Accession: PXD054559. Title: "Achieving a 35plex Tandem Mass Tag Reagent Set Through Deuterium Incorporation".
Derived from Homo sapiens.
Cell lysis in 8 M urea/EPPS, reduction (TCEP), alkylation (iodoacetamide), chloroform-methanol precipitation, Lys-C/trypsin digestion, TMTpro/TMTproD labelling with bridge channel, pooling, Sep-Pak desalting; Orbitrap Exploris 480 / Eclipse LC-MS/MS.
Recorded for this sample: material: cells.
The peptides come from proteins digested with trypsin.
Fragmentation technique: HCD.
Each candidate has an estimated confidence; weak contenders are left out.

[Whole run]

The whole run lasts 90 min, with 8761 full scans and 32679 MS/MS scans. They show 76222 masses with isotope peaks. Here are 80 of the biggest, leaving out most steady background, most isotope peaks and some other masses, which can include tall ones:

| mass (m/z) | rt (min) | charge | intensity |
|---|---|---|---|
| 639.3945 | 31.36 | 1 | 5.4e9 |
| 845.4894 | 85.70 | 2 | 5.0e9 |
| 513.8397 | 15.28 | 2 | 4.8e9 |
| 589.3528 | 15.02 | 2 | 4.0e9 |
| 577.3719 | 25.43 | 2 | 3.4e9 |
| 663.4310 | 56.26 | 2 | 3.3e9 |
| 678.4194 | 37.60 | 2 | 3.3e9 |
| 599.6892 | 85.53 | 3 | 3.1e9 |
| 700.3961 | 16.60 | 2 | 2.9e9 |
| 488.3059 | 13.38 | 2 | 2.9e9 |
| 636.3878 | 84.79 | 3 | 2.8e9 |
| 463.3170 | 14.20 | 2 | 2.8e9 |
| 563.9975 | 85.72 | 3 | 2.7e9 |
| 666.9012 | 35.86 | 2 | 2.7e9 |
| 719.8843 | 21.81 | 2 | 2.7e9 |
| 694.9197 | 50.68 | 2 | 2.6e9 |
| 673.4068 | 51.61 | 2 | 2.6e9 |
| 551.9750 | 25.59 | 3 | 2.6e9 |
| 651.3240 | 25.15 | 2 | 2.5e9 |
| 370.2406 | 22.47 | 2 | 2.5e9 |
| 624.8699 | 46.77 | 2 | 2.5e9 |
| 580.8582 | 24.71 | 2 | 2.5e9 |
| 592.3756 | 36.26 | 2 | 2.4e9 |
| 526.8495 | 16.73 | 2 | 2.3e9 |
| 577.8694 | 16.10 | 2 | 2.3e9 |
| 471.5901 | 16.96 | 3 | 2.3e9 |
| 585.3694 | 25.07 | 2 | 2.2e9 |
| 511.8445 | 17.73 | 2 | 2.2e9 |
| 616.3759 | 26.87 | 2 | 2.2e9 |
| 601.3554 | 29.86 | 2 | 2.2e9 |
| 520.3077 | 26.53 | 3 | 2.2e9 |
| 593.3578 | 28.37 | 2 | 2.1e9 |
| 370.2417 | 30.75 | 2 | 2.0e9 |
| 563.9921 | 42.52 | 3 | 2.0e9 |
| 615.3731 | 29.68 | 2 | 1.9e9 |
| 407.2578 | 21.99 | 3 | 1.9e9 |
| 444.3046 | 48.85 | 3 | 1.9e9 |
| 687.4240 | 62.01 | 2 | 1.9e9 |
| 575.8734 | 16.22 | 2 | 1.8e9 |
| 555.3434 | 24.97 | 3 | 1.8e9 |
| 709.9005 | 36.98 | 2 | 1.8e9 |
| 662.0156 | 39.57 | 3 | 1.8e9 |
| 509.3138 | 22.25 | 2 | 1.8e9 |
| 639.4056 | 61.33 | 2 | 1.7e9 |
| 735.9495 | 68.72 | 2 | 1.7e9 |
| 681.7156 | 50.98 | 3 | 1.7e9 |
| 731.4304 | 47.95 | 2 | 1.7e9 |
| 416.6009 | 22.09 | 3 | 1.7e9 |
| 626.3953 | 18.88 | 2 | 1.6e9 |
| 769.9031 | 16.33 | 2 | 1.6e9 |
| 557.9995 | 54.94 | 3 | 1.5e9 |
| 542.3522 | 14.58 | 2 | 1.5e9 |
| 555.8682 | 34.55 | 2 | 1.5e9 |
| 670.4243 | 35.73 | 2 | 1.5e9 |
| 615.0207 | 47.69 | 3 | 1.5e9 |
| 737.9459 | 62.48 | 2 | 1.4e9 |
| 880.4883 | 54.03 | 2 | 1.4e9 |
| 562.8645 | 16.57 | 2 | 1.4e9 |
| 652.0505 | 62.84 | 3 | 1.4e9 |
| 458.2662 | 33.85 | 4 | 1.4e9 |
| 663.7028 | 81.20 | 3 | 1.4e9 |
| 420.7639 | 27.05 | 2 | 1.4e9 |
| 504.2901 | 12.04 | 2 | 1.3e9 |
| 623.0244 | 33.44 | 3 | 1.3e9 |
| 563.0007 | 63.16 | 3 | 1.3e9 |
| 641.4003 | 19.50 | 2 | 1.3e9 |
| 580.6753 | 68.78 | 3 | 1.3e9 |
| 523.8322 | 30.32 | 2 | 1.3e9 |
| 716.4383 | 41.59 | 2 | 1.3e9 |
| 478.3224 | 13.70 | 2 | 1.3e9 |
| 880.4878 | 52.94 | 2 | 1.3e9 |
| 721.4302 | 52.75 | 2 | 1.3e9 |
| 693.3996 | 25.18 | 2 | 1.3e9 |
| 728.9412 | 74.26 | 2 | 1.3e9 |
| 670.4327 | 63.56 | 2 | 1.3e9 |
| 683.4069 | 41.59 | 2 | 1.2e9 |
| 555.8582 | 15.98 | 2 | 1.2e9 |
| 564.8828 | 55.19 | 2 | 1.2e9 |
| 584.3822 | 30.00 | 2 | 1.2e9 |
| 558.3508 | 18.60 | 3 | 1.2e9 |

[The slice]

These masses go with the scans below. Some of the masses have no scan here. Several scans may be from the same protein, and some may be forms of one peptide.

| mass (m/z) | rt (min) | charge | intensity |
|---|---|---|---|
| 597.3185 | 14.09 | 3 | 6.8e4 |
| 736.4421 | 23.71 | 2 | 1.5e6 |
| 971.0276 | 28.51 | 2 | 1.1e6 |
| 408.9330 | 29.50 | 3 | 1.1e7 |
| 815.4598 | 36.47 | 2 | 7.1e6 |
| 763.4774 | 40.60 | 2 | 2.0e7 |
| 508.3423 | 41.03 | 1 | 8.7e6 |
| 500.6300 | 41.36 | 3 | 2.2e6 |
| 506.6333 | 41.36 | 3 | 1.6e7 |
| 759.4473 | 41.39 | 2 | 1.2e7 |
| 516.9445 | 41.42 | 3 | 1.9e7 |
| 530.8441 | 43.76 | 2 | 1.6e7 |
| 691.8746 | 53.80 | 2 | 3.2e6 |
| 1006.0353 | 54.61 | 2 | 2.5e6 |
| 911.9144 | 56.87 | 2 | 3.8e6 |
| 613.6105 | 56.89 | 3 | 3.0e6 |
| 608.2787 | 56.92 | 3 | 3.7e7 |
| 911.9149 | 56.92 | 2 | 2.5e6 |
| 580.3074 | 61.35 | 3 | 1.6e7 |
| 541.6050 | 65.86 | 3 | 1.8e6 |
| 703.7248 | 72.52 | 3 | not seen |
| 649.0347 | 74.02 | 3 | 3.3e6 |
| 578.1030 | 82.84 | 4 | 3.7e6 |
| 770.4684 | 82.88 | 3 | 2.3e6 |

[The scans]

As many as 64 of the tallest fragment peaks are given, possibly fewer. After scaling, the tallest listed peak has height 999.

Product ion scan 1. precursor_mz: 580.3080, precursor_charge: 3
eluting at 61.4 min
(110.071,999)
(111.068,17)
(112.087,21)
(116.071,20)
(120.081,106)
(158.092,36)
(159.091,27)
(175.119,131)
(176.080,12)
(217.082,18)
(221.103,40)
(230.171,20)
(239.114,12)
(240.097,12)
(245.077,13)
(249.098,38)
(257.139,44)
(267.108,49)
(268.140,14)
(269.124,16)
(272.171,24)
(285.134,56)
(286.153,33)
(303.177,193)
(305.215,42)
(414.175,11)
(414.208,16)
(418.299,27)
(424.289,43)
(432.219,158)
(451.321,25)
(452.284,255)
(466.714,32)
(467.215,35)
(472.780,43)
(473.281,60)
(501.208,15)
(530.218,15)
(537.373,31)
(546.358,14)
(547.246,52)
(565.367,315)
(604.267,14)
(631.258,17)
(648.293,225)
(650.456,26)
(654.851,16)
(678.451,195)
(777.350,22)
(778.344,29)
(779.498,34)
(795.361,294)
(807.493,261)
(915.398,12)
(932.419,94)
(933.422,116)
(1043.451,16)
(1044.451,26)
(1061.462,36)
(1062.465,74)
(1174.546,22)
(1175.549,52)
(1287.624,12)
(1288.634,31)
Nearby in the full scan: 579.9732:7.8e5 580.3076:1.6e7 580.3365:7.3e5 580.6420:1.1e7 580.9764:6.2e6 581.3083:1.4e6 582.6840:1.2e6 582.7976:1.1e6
Assignment: [TMTpro]-FLLEHFTDEQR, probability 99%
Fragment assignments:
immonium H: 110.071
immonium R-17: 112.087
immonium F: 120.081
y1-17: 158.092
y1: 175.119
internal TD: 217.082
internal EH-28: 239.114
internal DE: 245.077
internal EH-18: 249.098
internal HF-28: 257.139
internal EH: 267.108
internal HF: 285.134
y2-17: 286.153
y2: 303.177
whole tag: 305.215
internal EHF: 414.175
y3-18: 414.208
a1: 424.289
y3: 432.219
b1: 452.284
y7^2+: 466.714
y7^2+ M+1: 467.215
b5^2+: 472.780
internal HFTD: 501.208
y4-17: 530.218
a2: 537.373
y4: 547.246
b2: 565.367
y5: 648.293
a3: 650.456
b3: 678.451
y6-18: 777.350
a4: 779.498
y6: 795.361
b4: 807.493
y7-17: 915.398
y7: 932.419
y8-18: 1043.451
y8: 1061.462
y9: 1174.546
y10: 1287.624

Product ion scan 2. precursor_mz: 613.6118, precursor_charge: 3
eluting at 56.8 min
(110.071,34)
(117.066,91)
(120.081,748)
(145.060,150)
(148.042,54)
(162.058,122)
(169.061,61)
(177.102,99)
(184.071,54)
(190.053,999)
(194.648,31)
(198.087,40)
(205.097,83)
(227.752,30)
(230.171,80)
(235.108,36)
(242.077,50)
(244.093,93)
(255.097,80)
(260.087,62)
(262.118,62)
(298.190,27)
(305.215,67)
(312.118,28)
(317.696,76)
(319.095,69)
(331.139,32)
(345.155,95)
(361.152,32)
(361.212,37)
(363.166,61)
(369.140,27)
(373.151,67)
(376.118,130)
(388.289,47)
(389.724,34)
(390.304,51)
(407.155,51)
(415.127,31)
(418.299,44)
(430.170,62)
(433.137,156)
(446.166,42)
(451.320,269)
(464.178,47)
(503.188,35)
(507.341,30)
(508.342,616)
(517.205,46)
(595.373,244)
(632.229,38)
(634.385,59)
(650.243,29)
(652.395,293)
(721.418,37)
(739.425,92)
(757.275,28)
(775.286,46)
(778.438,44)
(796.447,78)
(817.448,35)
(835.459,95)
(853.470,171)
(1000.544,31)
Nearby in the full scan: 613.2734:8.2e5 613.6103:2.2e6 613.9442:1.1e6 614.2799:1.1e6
Assignment: [Acetyl]-M[Oxidation]EGGFGSDFGGSGSGK[TMTpro], probability 99%
Fragment assignments:
internal GS-28: 117.066
immonium F: 120.081
internal GS: 145.060
a1: 162.058
internal GF-28: 177.102
b1: 190.053
internal GF: 205.097
internal GSD-18: 242.077
internal EGG: 244.093
b2-64: 255.097
internal GSD: 260.087
internal GGF: 262.118
y3^2+: 298.190
whole tag: 305.215
b3-64: 312.118
y4-18^2+: 317.696
b2: 319.095
y5-18^2+: 361.212
b4-64: 369.140
b3: 376.118
y6-18^2+: 389.724
internal FGSD: 407.155
b4-18: 415.127
b4: 433.137
y1: 451.320
y2: 508.342
y3: 595.373
y4-18: 634.385
y4: 652.395
y5-18: 721.418
y5: 739.425
b8-64: 775.286
y6-18: 778.438
y6: 796.447
y7-18: 835.459
y7: 853.470
y8: 1000.544

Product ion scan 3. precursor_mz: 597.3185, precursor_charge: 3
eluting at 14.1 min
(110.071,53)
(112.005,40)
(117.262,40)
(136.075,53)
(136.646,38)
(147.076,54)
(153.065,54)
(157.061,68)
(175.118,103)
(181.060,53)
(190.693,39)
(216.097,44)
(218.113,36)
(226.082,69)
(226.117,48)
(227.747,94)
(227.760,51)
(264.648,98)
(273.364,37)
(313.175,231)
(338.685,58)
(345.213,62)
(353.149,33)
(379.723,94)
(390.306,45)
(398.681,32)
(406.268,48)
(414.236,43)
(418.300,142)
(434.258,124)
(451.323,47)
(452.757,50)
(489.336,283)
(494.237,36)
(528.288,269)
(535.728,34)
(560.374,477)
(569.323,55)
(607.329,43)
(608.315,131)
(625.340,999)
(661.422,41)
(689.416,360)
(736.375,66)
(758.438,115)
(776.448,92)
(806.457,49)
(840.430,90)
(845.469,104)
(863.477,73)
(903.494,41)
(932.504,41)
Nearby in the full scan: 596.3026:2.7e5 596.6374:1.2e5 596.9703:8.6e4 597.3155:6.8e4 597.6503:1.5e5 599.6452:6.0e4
Assignment: [TMTpro]-LAAESSSSQPPQQR, probability 99%
Fragment assignments:
y1: 175.118
internal SQ: 216.097
internal QP: 226.117
y4^2+: 264.648
y5^2+: 313.175
a1: 390.306
b1: 418.300
b2: 489.336
y4: 528.288
b3: 560.374
y5-17: 608.315
y5: 625.340
a4: 661.422
b4: 689.416
y6-17: 736.375
b5-18: 758.438
b5: 776.448
y7: 840.430
b6-18: 845.469
b6: 863.477
b7-18: 932.504

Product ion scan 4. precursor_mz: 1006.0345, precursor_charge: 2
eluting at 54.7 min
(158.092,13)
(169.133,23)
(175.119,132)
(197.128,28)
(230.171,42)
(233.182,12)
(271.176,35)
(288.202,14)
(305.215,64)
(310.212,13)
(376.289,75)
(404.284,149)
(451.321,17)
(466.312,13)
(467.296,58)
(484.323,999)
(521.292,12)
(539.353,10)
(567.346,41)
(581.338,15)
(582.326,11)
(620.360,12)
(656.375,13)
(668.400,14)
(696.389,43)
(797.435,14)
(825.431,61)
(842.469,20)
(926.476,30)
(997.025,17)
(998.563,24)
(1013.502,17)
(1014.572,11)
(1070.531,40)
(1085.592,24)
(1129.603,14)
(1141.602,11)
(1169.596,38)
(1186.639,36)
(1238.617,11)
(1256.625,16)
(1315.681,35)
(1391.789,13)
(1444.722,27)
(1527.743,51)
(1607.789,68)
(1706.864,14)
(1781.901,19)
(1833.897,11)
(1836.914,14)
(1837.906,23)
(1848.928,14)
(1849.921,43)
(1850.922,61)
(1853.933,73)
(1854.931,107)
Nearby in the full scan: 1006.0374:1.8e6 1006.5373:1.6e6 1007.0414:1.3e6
Assignment: [TMTpro]-VYEETSGVSVGDPVLR, probability 99%
Fragment assignments:
y1-17: 158.092
internal PV-28: 169.133
y1: 175.119
internal PV: 197.128
y2-17: 271.176
y2: 288.202
whole tag: 305.215
internal PVL: 310.212
a1: 376.289
b1: 404.284
y4-18: 466.312
y4-17: 467.296
y4: 484.323
a2: 539.353
b2: 567.346
y5-18: 581.338
y5-17: 582.326
y6: 656.375
b3: 696.389
a4: 797.435
b4: 825.431
y8: 842.469
b5: 926.476
precursor-18^2+: 997.025
y10: 998.563
b6: 1013.502
b7: 1070.531
y11: 1085.592
a8: 1141.602
b8: 1169.596
y12: 1186.639
b9-18: 1238.617
b9: 1256.625
y13: 1315.681
y14: 1444.722
b12: 1527.743
y15: 1607.789

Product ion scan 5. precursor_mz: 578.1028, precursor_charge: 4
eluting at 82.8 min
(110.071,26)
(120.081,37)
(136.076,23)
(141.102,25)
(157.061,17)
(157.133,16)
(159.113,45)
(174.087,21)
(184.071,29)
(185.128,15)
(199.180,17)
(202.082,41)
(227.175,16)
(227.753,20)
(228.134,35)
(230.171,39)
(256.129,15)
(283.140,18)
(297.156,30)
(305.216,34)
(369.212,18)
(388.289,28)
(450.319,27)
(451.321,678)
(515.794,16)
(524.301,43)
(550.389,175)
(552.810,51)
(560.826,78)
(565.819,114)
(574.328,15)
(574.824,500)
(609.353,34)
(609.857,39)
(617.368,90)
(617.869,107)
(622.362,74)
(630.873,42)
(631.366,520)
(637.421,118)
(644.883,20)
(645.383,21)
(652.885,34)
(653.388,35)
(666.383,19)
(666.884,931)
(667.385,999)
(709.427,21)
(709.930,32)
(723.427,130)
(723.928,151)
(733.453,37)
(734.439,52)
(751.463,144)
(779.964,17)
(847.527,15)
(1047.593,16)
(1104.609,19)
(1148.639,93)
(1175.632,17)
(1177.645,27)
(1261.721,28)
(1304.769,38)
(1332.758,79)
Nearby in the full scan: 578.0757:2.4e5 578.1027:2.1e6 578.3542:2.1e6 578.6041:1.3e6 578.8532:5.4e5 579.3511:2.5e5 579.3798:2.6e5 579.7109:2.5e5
Assignment: [TMTpro]-ARPMSLSTIAILNSVK[TMTpro], probability 99%
Fragment assignments:
internal IA-28: 157.133
internal NS-28: 174.087
internal NS-18: 184.071
internal IA: 185.128
internal IL-28: 199.180
internal NS: 202.082
internal IL: 227.175
internal LN: 228.134
whole tag: 305.216
y1: 451.321
b7^2+: 524.301
y2: 550.389
b8-18^2+: 565.819
b8^2+: 574.824
b9-18^2+: 622.362
b9^2+: 631.366
y3: 637.421
y15^3+: 645.383
b10^2+: 666.884
b10^2+ M+1: 667.385
b11^2+: 723.427
b11^2+ M+1: 723.928
y4-18: 733.453
y4-17: 734.439
y4: 751.463
b12^2+: 779.964
y5-17: 847.527
b7: 1047.593
b8: 1148.639
b9: 1261.721
a10: 1304.769
b10: 1332.758

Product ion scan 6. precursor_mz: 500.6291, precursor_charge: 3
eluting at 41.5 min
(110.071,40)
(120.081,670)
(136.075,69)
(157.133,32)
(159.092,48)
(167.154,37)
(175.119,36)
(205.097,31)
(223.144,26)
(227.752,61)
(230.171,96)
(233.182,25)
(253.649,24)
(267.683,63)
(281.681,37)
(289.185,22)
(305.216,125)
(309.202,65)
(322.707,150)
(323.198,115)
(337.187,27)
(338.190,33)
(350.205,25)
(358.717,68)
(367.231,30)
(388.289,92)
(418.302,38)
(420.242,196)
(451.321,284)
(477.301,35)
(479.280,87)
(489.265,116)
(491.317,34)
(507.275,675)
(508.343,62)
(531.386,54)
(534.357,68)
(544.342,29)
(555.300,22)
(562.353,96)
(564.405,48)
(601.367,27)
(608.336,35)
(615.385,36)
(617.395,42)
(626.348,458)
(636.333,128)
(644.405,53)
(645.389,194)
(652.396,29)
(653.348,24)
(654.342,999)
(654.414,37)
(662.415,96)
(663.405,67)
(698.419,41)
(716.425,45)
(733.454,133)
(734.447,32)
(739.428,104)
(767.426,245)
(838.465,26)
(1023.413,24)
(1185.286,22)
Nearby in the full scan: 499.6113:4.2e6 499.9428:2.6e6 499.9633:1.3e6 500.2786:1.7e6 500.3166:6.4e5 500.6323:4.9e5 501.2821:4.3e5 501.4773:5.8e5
Assignment: [TMTpro]-DSFLAQT[Dehydrated]K[TMTpro], probability 90%
Fragment assignments:
immonium F: 120.081
y2^2+: 267.683
whole tag: 305.216
y3-18^2+: 322.707
y3-17^2+: 323.198
y4-17^2+: 358.717
y4^2+: 367.231
b1: 420.242
y1: 451.321
a2: 479.280
b2-18: 489.265
b2: 507.275
y2: 534.357
a3: 626.348
b3-18: 636.333
y3-18: 644.405
y3-17: 645.389
b3: 654.342
y3: 662.415
y4-17: 716.425
y4: 733.454
a4: 739.428
b4: 767.426
b5: 838.465

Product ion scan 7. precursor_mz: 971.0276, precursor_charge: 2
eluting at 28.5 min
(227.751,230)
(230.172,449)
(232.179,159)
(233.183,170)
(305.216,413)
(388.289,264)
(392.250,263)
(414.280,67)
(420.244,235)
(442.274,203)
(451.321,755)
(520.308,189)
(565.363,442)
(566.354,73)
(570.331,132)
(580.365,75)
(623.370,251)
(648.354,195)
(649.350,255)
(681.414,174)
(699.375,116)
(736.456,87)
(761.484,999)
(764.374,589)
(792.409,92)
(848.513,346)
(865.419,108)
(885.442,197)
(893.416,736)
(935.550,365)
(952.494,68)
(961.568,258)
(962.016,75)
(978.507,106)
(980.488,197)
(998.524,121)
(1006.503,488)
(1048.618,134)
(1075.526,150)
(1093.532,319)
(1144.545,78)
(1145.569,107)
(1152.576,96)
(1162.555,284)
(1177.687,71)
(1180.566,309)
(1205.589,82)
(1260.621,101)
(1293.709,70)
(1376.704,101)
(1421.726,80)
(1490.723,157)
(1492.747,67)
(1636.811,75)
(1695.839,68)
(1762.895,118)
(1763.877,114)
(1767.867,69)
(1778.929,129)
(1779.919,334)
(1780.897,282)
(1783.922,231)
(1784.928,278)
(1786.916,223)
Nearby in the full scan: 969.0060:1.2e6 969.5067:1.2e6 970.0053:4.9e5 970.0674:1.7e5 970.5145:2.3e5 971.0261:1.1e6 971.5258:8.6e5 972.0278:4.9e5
Assignment: [TMTpro]-SQEDEISSPVNK[TMTpro], probability 99%
Fragment assignments:
whole tag: 305.216
b1: 392.250
y1: 451.321
b2: 520.308
y2: 565.363
b3: 649.350
y4: 761.484
b4: 764.374
y5: 848.513
a5: 865.419
b5: 893.416
y6: 935.550
precursor-18^2+: 962.016
a6: 978.507
b6: 1006.503
y7: 1048.618
b7-18: 1075.526
b7: 1093.532
a8: 1152.576
b8-18: 1162.555
y8: 1177.687
b8: 1180.566
b10: 1376.704
y10: 1421.726
b11: 1490.723

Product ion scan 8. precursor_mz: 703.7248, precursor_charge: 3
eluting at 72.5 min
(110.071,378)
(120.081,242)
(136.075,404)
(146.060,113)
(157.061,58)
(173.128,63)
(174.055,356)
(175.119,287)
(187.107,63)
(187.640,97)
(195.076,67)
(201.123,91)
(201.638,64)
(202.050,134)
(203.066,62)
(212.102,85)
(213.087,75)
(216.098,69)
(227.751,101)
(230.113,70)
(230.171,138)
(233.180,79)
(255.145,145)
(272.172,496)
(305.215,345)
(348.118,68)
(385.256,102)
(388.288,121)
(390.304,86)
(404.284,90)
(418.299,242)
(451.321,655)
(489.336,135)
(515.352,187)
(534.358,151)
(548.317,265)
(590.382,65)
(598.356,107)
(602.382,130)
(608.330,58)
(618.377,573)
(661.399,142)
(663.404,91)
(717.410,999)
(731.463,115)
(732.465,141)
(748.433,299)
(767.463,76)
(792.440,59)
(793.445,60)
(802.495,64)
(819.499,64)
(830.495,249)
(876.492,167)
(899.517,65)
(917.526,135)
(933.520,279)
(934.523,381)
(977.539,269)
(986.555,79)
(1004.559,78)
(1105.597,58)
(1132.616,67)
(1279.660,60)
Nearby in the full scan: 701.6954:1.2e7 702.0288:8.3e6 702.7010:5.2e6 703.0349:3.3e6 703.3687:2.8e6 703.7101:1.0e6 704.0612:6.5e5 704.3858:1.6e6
Assignment: [TMTpro]-PLSDISSQTQSIYIPR, probability 99%
Fragment assignments:
immonium Y: 136.075
internal LS-28: 173.128
y1: 175.119
internal LS: 201.123
internal SD: 203.066
internal QT-18: 212.102
internal SQ: 216.098
internal QT: 230.113
y2-17: 255.145
y2: 272.172
whole tag: 305.215
y3: 385.256
b2: 515.352
y4: 548.317
b3: 602.382
y5: 661.399
b4: 717.410
y6: 748.433
a5: 802.495
b5: 830.495
y7: 876.492
b6-18: 899.517
b6: 917.526
y8: 977.539
b7-18: 986.555
b7: 1004.559
y9: 1105.597
b8: 1132.616
y11: 1279.660

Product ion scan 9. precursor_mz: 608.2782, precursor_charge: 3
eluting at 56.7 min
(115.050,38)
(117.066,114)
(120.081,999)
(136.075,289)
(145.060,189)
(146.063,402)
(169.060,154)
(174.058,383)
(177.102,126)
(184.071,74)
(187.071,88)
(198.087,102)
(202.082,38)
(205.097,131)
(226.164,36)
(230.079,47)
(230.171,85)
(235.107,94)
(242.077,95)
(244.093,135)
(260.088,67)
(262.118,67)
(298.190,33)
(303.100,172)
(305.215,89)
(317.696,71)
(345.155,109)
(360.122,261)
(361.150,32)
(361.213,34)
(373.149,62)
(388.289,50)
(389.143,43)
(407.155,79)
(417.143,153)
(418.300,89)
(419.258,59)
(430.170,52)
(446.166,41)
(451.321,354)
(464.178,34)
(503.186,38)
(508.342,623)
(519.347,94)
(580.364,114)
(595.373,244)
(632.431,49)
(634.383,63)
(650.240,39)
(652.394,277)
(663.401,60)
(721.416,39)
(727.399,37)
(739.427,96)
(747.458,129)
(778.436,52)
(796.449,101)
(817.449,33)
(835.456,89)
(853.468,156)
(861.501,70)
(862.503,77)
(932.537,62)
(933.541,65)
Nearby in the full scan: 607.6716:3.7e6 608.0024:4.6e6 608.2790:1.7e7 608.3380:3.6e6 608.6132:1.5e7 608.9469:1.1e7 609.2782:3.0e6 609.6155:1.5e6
Against scan 2, this peptide measures about 16.00 Da lighter. Shared peaks include that scan's y1, y2, y3, y3^2+, y4, y5, y6 and y7. Shifted by that mass: that scan's b1 to 174.058, b2 to 303.100, b3 to 360.122, b4 to 417.143.
Assignment: [Acetyl]-MEGGFGSDFGGSGSGK[TMTpro], probability 99%
Fragment assignments:
internal GG: 115.050
internal GS-28: 117.066
immonium F: 120.081
internal GS: 145.060
a1: 146.063
internal EG-18: 169.060
b1: 174.058
internal GF-28: 177.102
internal GGS-18: 184.071
internal EG: 187.071
internal GGS: 202.082
internal GF: 205.097
y1^2+: 226.164
internal GSD-18: 242.077
internal EGG: 244.093
internal GSD: 260.088
internal GGF: 262.118
y3^2+: 298.190
b2: 303.100
whole tag: 305.215
y4-18^2+: 317.696
b3: 360.122
y5-18^2+: 361.213
internal FGSD: 407.155
b4: 417.143
y1: 451.321
y2: 508.342
y3: 595.373
y4-18: 634.383
y4: 652.394
y5-18: 721.416
y5: 739.427
y6-18: 778.436
y6: 796.449
y7-18: 835.456
y7: 853.468

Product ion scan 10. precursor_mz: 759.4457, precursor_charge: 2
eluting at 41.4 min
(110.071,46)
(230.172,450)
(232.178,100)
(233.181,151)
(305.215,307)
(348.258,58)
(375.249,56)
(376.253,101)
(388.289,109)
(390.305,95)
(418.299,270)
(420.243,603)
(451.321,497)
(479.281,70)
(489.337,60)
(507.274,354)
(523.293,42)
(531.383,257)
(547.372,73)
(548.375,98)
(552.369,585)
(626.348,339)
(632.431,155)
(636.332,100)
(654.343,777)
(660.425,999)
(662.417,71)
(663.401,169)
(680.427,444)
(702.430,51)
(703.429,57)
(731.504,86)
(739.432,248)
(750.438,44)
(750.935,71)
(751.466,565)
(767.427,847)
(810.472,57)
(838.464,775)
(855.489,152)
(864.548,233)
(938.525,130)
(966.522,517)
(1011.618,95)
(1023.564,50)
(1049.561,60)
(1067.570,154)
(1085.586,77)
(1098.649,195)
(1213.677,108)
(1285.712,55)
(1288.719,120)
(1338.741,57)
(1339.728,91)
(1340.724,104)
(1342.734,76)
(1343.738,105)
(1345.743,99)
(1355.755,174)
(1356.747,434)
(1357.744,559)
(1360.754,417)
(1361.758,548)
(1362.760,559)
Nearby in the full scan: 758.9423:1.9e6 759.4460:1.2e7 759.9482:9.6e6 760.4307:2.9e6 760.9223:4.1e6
Relative to scan 6, this peptide measures about 18.01 Da heavier. Shared peaks include scan 6's b1, b2, b3, b4, b5 and y1. Moved by the same mass: that scan's y2 to 552.369, y3 to 680.427, y4 to 751.466.
Assignment: [TMTpro]-DSFLAQTK[TMTpro], probability 99%
Fragment assignments:
whole tag: 305.215
b1: 420.243
y1: 451.321
a2: 479.281
b2: 507.274
y2: 552.369
a3: 626.348
b3-18: 636.332
b3: 654.343
y3-18: 662.417
y3-17: 663.401
y3: 680.427
a4: 739.432
precursor-18^2+: 750.438
precursor-17^2+: 750.935
y4: 751.466
b4: 767.427
a5: 810.472
b5: 838.464
y5: 864.548
a6: 938.525
b6: 966.522
y6: 1011.618
b7-18: 1049.561
b7: 1067.570
y7: 1098.649

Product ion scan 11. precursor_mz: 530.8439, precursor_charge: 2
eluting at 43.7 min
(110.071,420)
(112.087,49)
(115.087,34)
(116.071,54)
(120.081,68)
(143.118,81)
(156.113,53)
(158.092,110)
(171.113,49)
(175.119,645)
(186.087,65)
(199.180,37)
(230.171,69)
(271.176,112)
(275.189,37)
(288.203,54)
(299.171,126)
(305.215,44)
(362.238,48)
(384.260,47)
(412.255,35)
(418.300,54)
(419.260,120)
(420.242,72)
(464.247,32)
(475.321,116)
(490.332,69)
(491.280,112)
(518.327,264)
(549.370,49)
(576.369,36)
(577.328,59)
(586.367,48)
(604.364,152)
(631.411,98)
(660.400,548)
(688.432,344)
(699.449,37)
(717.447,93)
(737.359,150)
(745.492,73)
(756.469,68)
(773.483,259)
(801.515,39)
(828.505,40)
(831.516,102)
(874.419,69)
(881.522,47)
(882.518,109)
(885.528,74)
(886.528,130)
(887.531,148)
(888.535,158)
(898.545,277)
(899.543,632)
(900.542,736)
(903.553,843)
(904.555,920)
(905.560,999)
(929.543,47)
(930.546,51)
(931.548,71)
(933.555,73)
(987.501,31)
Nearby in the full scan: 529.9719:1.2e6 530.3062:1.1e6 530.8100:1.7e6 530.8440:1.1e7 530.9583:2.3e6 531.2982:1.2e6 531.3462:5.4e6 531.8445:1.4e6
Assignment: [TMTpro]-GLGQLIR, probability 90%
Fragment assignments:
immonium R-17: 112.087
y1-17: 158.092
y1: 175.119
y2-17: 271.176
y2: 288.203
whole tag: 305.215
b1: 362.238
y3-17: 384.260
b2: 475.321
y5: 586.367
b4: 660.400
y6: 699.449
a5: 745.492
b5: 773.483

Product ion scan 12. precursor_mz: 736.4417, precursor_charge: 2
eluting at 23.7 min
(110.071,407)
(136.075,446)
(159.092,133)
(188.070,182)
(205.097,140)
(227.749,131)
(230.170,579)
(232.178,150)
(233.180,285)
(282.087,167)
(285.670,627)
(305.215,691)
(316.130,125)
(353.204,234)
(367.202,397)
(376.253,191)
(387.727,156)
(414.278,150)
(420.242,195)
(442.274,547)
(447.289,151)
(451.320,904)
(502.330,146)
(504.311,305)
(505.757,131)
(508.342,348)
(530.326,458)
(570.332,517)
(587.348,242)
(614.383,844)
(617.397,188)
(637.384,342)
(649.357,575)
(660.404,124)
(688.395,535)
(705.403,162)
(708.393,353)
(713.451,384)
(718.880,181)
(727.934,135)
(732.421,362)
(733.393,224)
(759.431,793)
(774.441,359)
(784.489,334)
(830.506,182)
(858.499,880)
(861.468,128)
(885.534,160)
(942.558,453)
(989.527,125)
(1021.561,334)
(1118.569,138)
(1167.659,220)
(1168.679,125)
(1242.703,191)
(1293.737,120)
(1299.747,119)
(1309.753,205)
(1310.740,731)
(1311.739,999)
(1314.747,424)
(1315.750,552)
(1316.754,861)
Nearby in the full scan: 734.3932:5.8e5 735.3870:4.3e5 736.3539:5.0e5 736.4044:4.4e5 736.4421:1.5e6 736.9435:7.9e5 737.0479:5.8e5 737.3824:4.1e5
Assignment: [TMTpro]-PQGTAVYK[TMTpro], probability 99%
Fragment assignments:
immonium Y: 136.075
whole tag: 305.215
y1: 451.320
a2: 502.330
b2: 530.326
b3: 587.348
y2: 614.383
a4: 660.404
b4: 688.395
y3: 713.451
precursor-17^2+: 727.934
b5: 759.431
y4: 784.489
a6: 830.506
b6: 858.499
y5: 885.534
y6: 942.558
b7: 1021.561

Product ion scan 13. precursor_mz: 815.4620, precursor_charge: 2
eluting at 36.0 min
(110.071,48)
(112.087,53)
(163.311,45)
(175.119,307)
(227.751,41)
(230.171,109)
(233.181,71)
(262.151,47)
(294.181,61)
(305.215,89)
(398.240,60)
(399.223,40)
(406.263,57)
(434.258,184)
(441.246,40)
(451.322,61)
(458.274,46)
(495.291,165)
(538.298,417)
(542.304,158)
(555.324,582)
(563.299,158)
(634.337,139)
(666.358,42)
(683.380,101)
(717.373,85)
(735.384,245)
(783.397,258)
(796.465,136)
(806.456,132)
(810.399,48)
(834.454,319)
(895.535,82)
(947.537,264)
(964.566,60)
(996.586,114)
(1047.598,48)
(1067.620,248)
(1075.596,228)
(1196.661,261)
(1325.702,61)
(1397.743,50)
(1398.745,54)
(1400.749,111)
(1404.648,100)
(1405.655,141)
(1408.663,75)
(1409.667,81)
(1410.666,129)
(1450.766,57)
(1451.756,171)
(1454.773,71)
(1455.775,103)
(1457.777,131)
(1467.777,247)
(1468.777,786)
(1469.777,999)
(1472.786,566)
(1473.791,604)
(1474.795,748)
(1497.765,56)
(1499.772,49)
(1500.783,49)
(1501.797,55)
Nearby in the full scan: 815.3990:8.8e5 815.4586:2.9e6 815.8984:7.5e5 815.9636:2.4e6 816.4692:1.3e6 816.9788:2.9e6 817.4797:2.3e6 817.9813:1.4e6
Assignment: [TMTpro]-EEATVLQPPVSR, probability 99%
Fragment assignments:
immonium R-17: 112.087
y1: 175.119
y2: 262.151
internal PPV: 294.181
whole tag: 305.215
a1: 406.263
b1: 434.258
y4-17: 441.246
y4: 458.274
y5-17: 538.298
y5: 555.324
b2: 563.299
b3: 634.337
y6-17: 666.358
y6: 683.380
b4-18: 717.373
b4: 735.384
y7: 796.465
precursor-18^2+: 806.456
b5: 834.454
y8: 895.535
b6: 947.537
y9: 996.586
a7: 1047.598
y10: 1067.620
b7: 1075.596
y11: 1196.661

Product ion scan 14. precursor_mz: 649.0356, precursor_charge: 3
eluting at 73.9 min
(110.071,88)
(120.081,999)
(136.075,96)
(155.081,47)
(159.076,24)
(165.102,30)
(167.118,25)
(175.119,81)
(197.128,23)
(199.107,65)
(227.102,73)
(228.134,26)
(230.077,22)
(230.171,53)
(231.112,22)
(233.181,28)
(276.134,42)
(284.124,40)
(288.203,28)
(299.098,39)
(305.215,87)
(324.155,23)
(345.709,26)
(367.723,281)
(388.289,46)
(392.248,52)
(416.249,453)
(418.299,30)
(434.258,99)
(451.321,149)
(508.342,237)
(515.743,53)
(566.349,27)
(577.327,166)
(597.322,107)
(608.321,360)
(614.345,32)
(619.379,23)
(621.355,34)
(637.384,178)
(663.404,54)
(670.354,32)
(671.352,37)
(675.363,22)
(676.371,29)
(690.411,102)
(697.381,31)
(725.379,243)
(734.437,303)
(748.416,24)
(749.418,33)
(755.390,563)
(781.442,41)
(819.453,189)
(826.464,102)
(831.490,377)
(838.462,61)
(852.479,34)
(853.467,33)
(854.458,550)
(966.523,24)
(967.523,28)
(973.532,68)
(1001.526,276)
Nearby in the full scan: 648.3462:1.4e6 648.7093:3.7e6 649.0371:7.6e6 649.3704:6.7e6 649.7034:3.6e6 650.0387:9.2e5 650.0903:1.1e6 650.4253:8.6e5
Assignment: [TMTpro]-STDFVFIPPEGK[TMTpro], probability 99%
Fragment assignments:
immonium F: 120.081
internal PE-28: 199.107
internal PE: 227.102
internal PEG: 284.124
whole tag: 305.215
internal PPE: 324.155
y4^2+: 367.723
b1: 392.248
y5^2+: 416.249
y1: 451.321
y2: 508.342
b3: 608.321
y3-18: 619.379
y3: 637.384
y4: 734.437
b4: 755.390
a5: 826.464
y5: 831.490
b5: 854.458
a6: 973.532
b6: 1001.526

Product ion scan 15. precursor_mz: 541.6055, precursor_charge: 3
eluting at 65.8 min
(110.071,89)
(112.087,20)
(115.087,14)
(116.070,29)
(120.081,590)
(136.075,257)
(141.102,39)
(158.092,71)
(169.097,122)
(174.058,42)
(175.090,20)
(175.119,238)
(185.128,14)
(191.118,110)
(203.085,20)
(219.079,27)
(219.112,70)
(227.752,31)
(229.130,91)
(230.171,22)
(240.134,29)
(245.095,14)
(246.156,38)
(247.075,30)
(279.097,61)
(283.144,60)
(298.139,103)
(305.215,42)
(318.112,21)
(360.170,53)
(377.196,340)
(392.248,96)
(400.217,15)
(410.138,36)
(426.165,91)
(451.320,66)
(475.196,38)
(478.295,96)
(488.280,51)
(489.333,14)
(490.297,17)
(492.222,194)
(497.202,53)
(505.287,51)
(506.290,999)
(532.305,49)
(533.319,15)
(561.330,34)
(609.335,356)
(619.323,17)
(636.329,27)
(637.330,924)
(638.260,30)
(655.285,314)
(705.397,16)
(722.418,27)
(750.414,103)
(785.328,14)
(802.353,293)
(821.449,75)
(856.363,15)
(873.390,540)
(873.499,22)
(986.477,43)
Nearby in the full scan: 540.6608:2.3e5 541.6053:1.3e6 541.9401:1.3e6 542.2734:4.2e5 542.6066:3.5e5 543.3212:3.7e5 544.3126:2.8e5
Assignment: [TMTpro]-SNMIAFYDMAR, probability 99%
Fragment assignments:
immonium R-17: 112.087
immonium F: 120.081
immonium Y: 136.075
y1-17: 158.092
internal MA-28: 175.090
y1: 175.119
internal IA: 185.128
internal AF-28: 191.118
internal MA: 203.085
internal DM-28: 219.079
internal AF: 219.112
y2-17: 229.130
y2: 246.156
internal DM: 247.075
internal YD: 279.097
whole tag: 305.215
internal DMA: 318.112
y3-17: 360.170
y3: 377.196
b1: 392.248
internal YDM: 410.138
internal FYD: 426.165
y4-17: 475.196
a2: 478.295
b2-18: 488.280
y4: 492.222
internal AFYD: 497.202
b2: 506.290
a3: 609.335
b3-18: 619.323
b3: 637.330
y5-17: 638.260
y5: 655.285
a4: 722.418
b4: 750.414
y6-17: 785.328
y6: 802.353
b5: 821.449
y7-17: 856.363
y7: 873.390
y8: 986.477

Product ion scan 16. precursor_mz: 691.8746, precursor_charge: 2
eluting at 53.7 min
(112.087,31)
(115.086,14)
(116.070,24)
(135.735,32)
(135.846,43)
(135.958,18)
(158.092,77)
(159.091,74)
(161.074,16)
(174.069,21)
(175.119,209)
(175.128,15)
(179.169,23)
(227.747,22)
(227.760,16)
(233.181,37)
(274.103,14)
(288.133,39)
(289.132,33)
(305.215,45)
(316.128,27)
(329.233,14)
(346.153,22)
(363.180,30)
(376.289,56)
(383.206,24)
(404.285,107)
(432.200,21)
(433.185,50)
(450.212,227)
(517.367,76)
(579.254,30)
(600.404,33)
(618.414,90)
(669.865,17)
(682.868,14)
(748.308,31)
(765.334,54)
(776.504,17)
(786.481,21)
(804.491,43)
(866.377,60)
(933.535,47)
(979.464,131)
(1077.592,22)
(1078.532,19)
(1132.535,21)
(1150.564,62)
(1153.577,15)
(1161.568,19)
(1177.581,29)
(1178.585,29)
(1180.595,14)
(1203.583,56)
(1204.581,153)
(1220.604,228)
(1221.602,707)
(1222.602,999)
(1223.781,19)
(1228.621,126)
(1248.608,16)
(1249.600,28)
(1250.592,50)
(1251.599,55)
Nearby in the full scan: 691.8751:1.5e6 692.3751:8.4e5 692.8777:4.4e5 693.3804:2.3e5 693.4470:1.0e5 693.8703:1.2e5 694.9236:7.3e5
Assignment: [TMTpro]-VLTWESGMR, probability 99%
Fragment assignments:
immonium R-17: 112.087
y1-17: 158.092
immonium W: 159.091
y1: 175.119
internal ESG: 274.103
y2-17: 289.132
whole tag: 305.215
y3-17: 346.153
y3: 363.180
a1: 376.289
b1: 404.285
y4-18: 432.200
y4-17: 433.185
y4: 450.212
b2: 517.367
y5: 579.254
b3-18: 600.404
b3: 618.414
precursor-18^2+: 682.868
y6-17: 748.308
y6: 765.334
b4-18: 786.481
b4: 804.491
y7: 866.377
b5: 933.535
y8: 979.464
b7: 1077.592

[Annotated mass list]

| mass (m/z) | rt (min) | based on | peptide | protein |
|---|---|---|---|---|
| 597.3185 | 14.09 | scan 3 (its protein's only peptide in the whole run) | [TMTpro]-LAAESSSSQPPQQR | DTNA (rests on one peptide) |
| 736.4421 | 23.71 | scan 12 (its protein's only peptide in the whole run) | [TMTpro]-PQGTAVYK[TMTpro] | IMPDH1 (rests on one peptide) |
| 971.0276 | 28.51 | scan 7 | [TMTpro]-SQEDEISSPVNK[TMTpro] | RIF1 |
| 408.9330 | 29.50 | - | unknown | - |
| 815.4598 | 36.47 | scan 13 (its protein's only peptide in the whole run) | [TMTpro]-EEATVLQPPVSR | PTCD1 (rests on one peptide) |
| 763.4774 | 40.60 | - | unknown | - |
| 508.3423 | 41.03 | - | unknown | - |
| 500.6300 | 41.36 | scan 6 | [TMTpro]-DSFLAQT[Dehydrated]K[TMTpro] | RIF1 |
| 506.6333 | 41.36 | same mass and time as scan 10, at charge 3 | [TMTpro]-DSFLAQTK[TMTpro] | RIF1 |
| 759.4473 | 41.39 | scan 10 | [TMTpro]-DSFLAQTK[TMTpro] | RIF1 |
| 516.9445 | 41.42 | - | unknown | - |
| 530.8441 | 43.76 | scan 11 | [TMTpro]-GLGQLIR | RIF1 |
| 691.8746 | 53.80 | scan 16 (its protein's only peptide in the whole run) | [TMTpro]-VLTWESGMR | COL12A1 (rests on one peptide) |
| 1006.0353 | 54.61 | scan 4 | [TMTpro]-VYEETSGVSVGDPVLR | ATP6V1A |
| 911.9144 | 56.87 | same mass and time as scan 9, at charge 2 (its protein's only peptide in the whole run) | [Acetyl]-MEGGFGSDFGGSGSGK[TMTpro] | TIMM13 (rests on one peptide) |
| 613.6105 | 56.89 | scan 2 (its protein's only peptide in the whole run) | [Acetyl]-M[Oxidation]EGGFGSDFGGSGSGK[TMTpro] | TIMM13 (rests on one peptide) |
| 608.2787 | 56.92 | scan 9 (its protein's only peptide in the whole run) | [Acetyl]-MEGGFGSDFGGSGSGK[TMTpro] | TIMM13 (rests on one peptide) |
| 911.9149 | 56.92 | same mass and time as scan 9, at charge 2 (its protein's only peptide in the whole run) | [Acetyl]-MEGGFGSDFGGSGSGK[TMTpro] | TIMM13 (rests on one peptide) |
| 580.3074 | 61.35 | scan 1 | [TMTpro]-FLLEHFTDEQR | NCAPD3 |
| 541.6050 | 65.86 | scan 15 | [TMTpro]-SNMIAFYDMAR | ATP6V1A |
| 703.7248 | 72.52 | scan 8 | [TMTpro]-PLSDISSQTQSIYIPR | ATP6V1A |
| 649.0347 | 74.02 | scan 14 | [TMTpro]-STDFVFIPPEGK[TMTpro] | RIF1 |
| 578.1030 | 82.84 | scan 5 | [TMTpro]-ARPMSLSTIAILNSVK[TMTpro] | NCAPD3 |
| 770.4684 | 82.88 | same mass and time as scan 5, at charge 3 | [TMTpro]-ARPMSLSTIAILNSVK[TMTpro] | NCAPD3 |

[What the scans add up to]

- Scans 1 and 5: 2 peptides of Condensin-2 complex subunit D3 (NCAPD3, P42695). These scans cover residues 1102-1112 and 1344-1359 of its 1498 residues.
- Scans 4, 8 and 15: 3 peptides of V-type proton ATPase catalytic subunit A (ATP6V1A, P38606). These scans cover residues 66-81, 105-120 and 542-552 of its 617 residues.
- Scans 6, 7, 10, 11 and 14: 4 peptides of Telomere-associated protein RIF1 (RIF1, Q5UIP0). These scans cover residues 1007-1014, 1046-1057, 2189-2200 and 2317-2323 of its 2472 residues.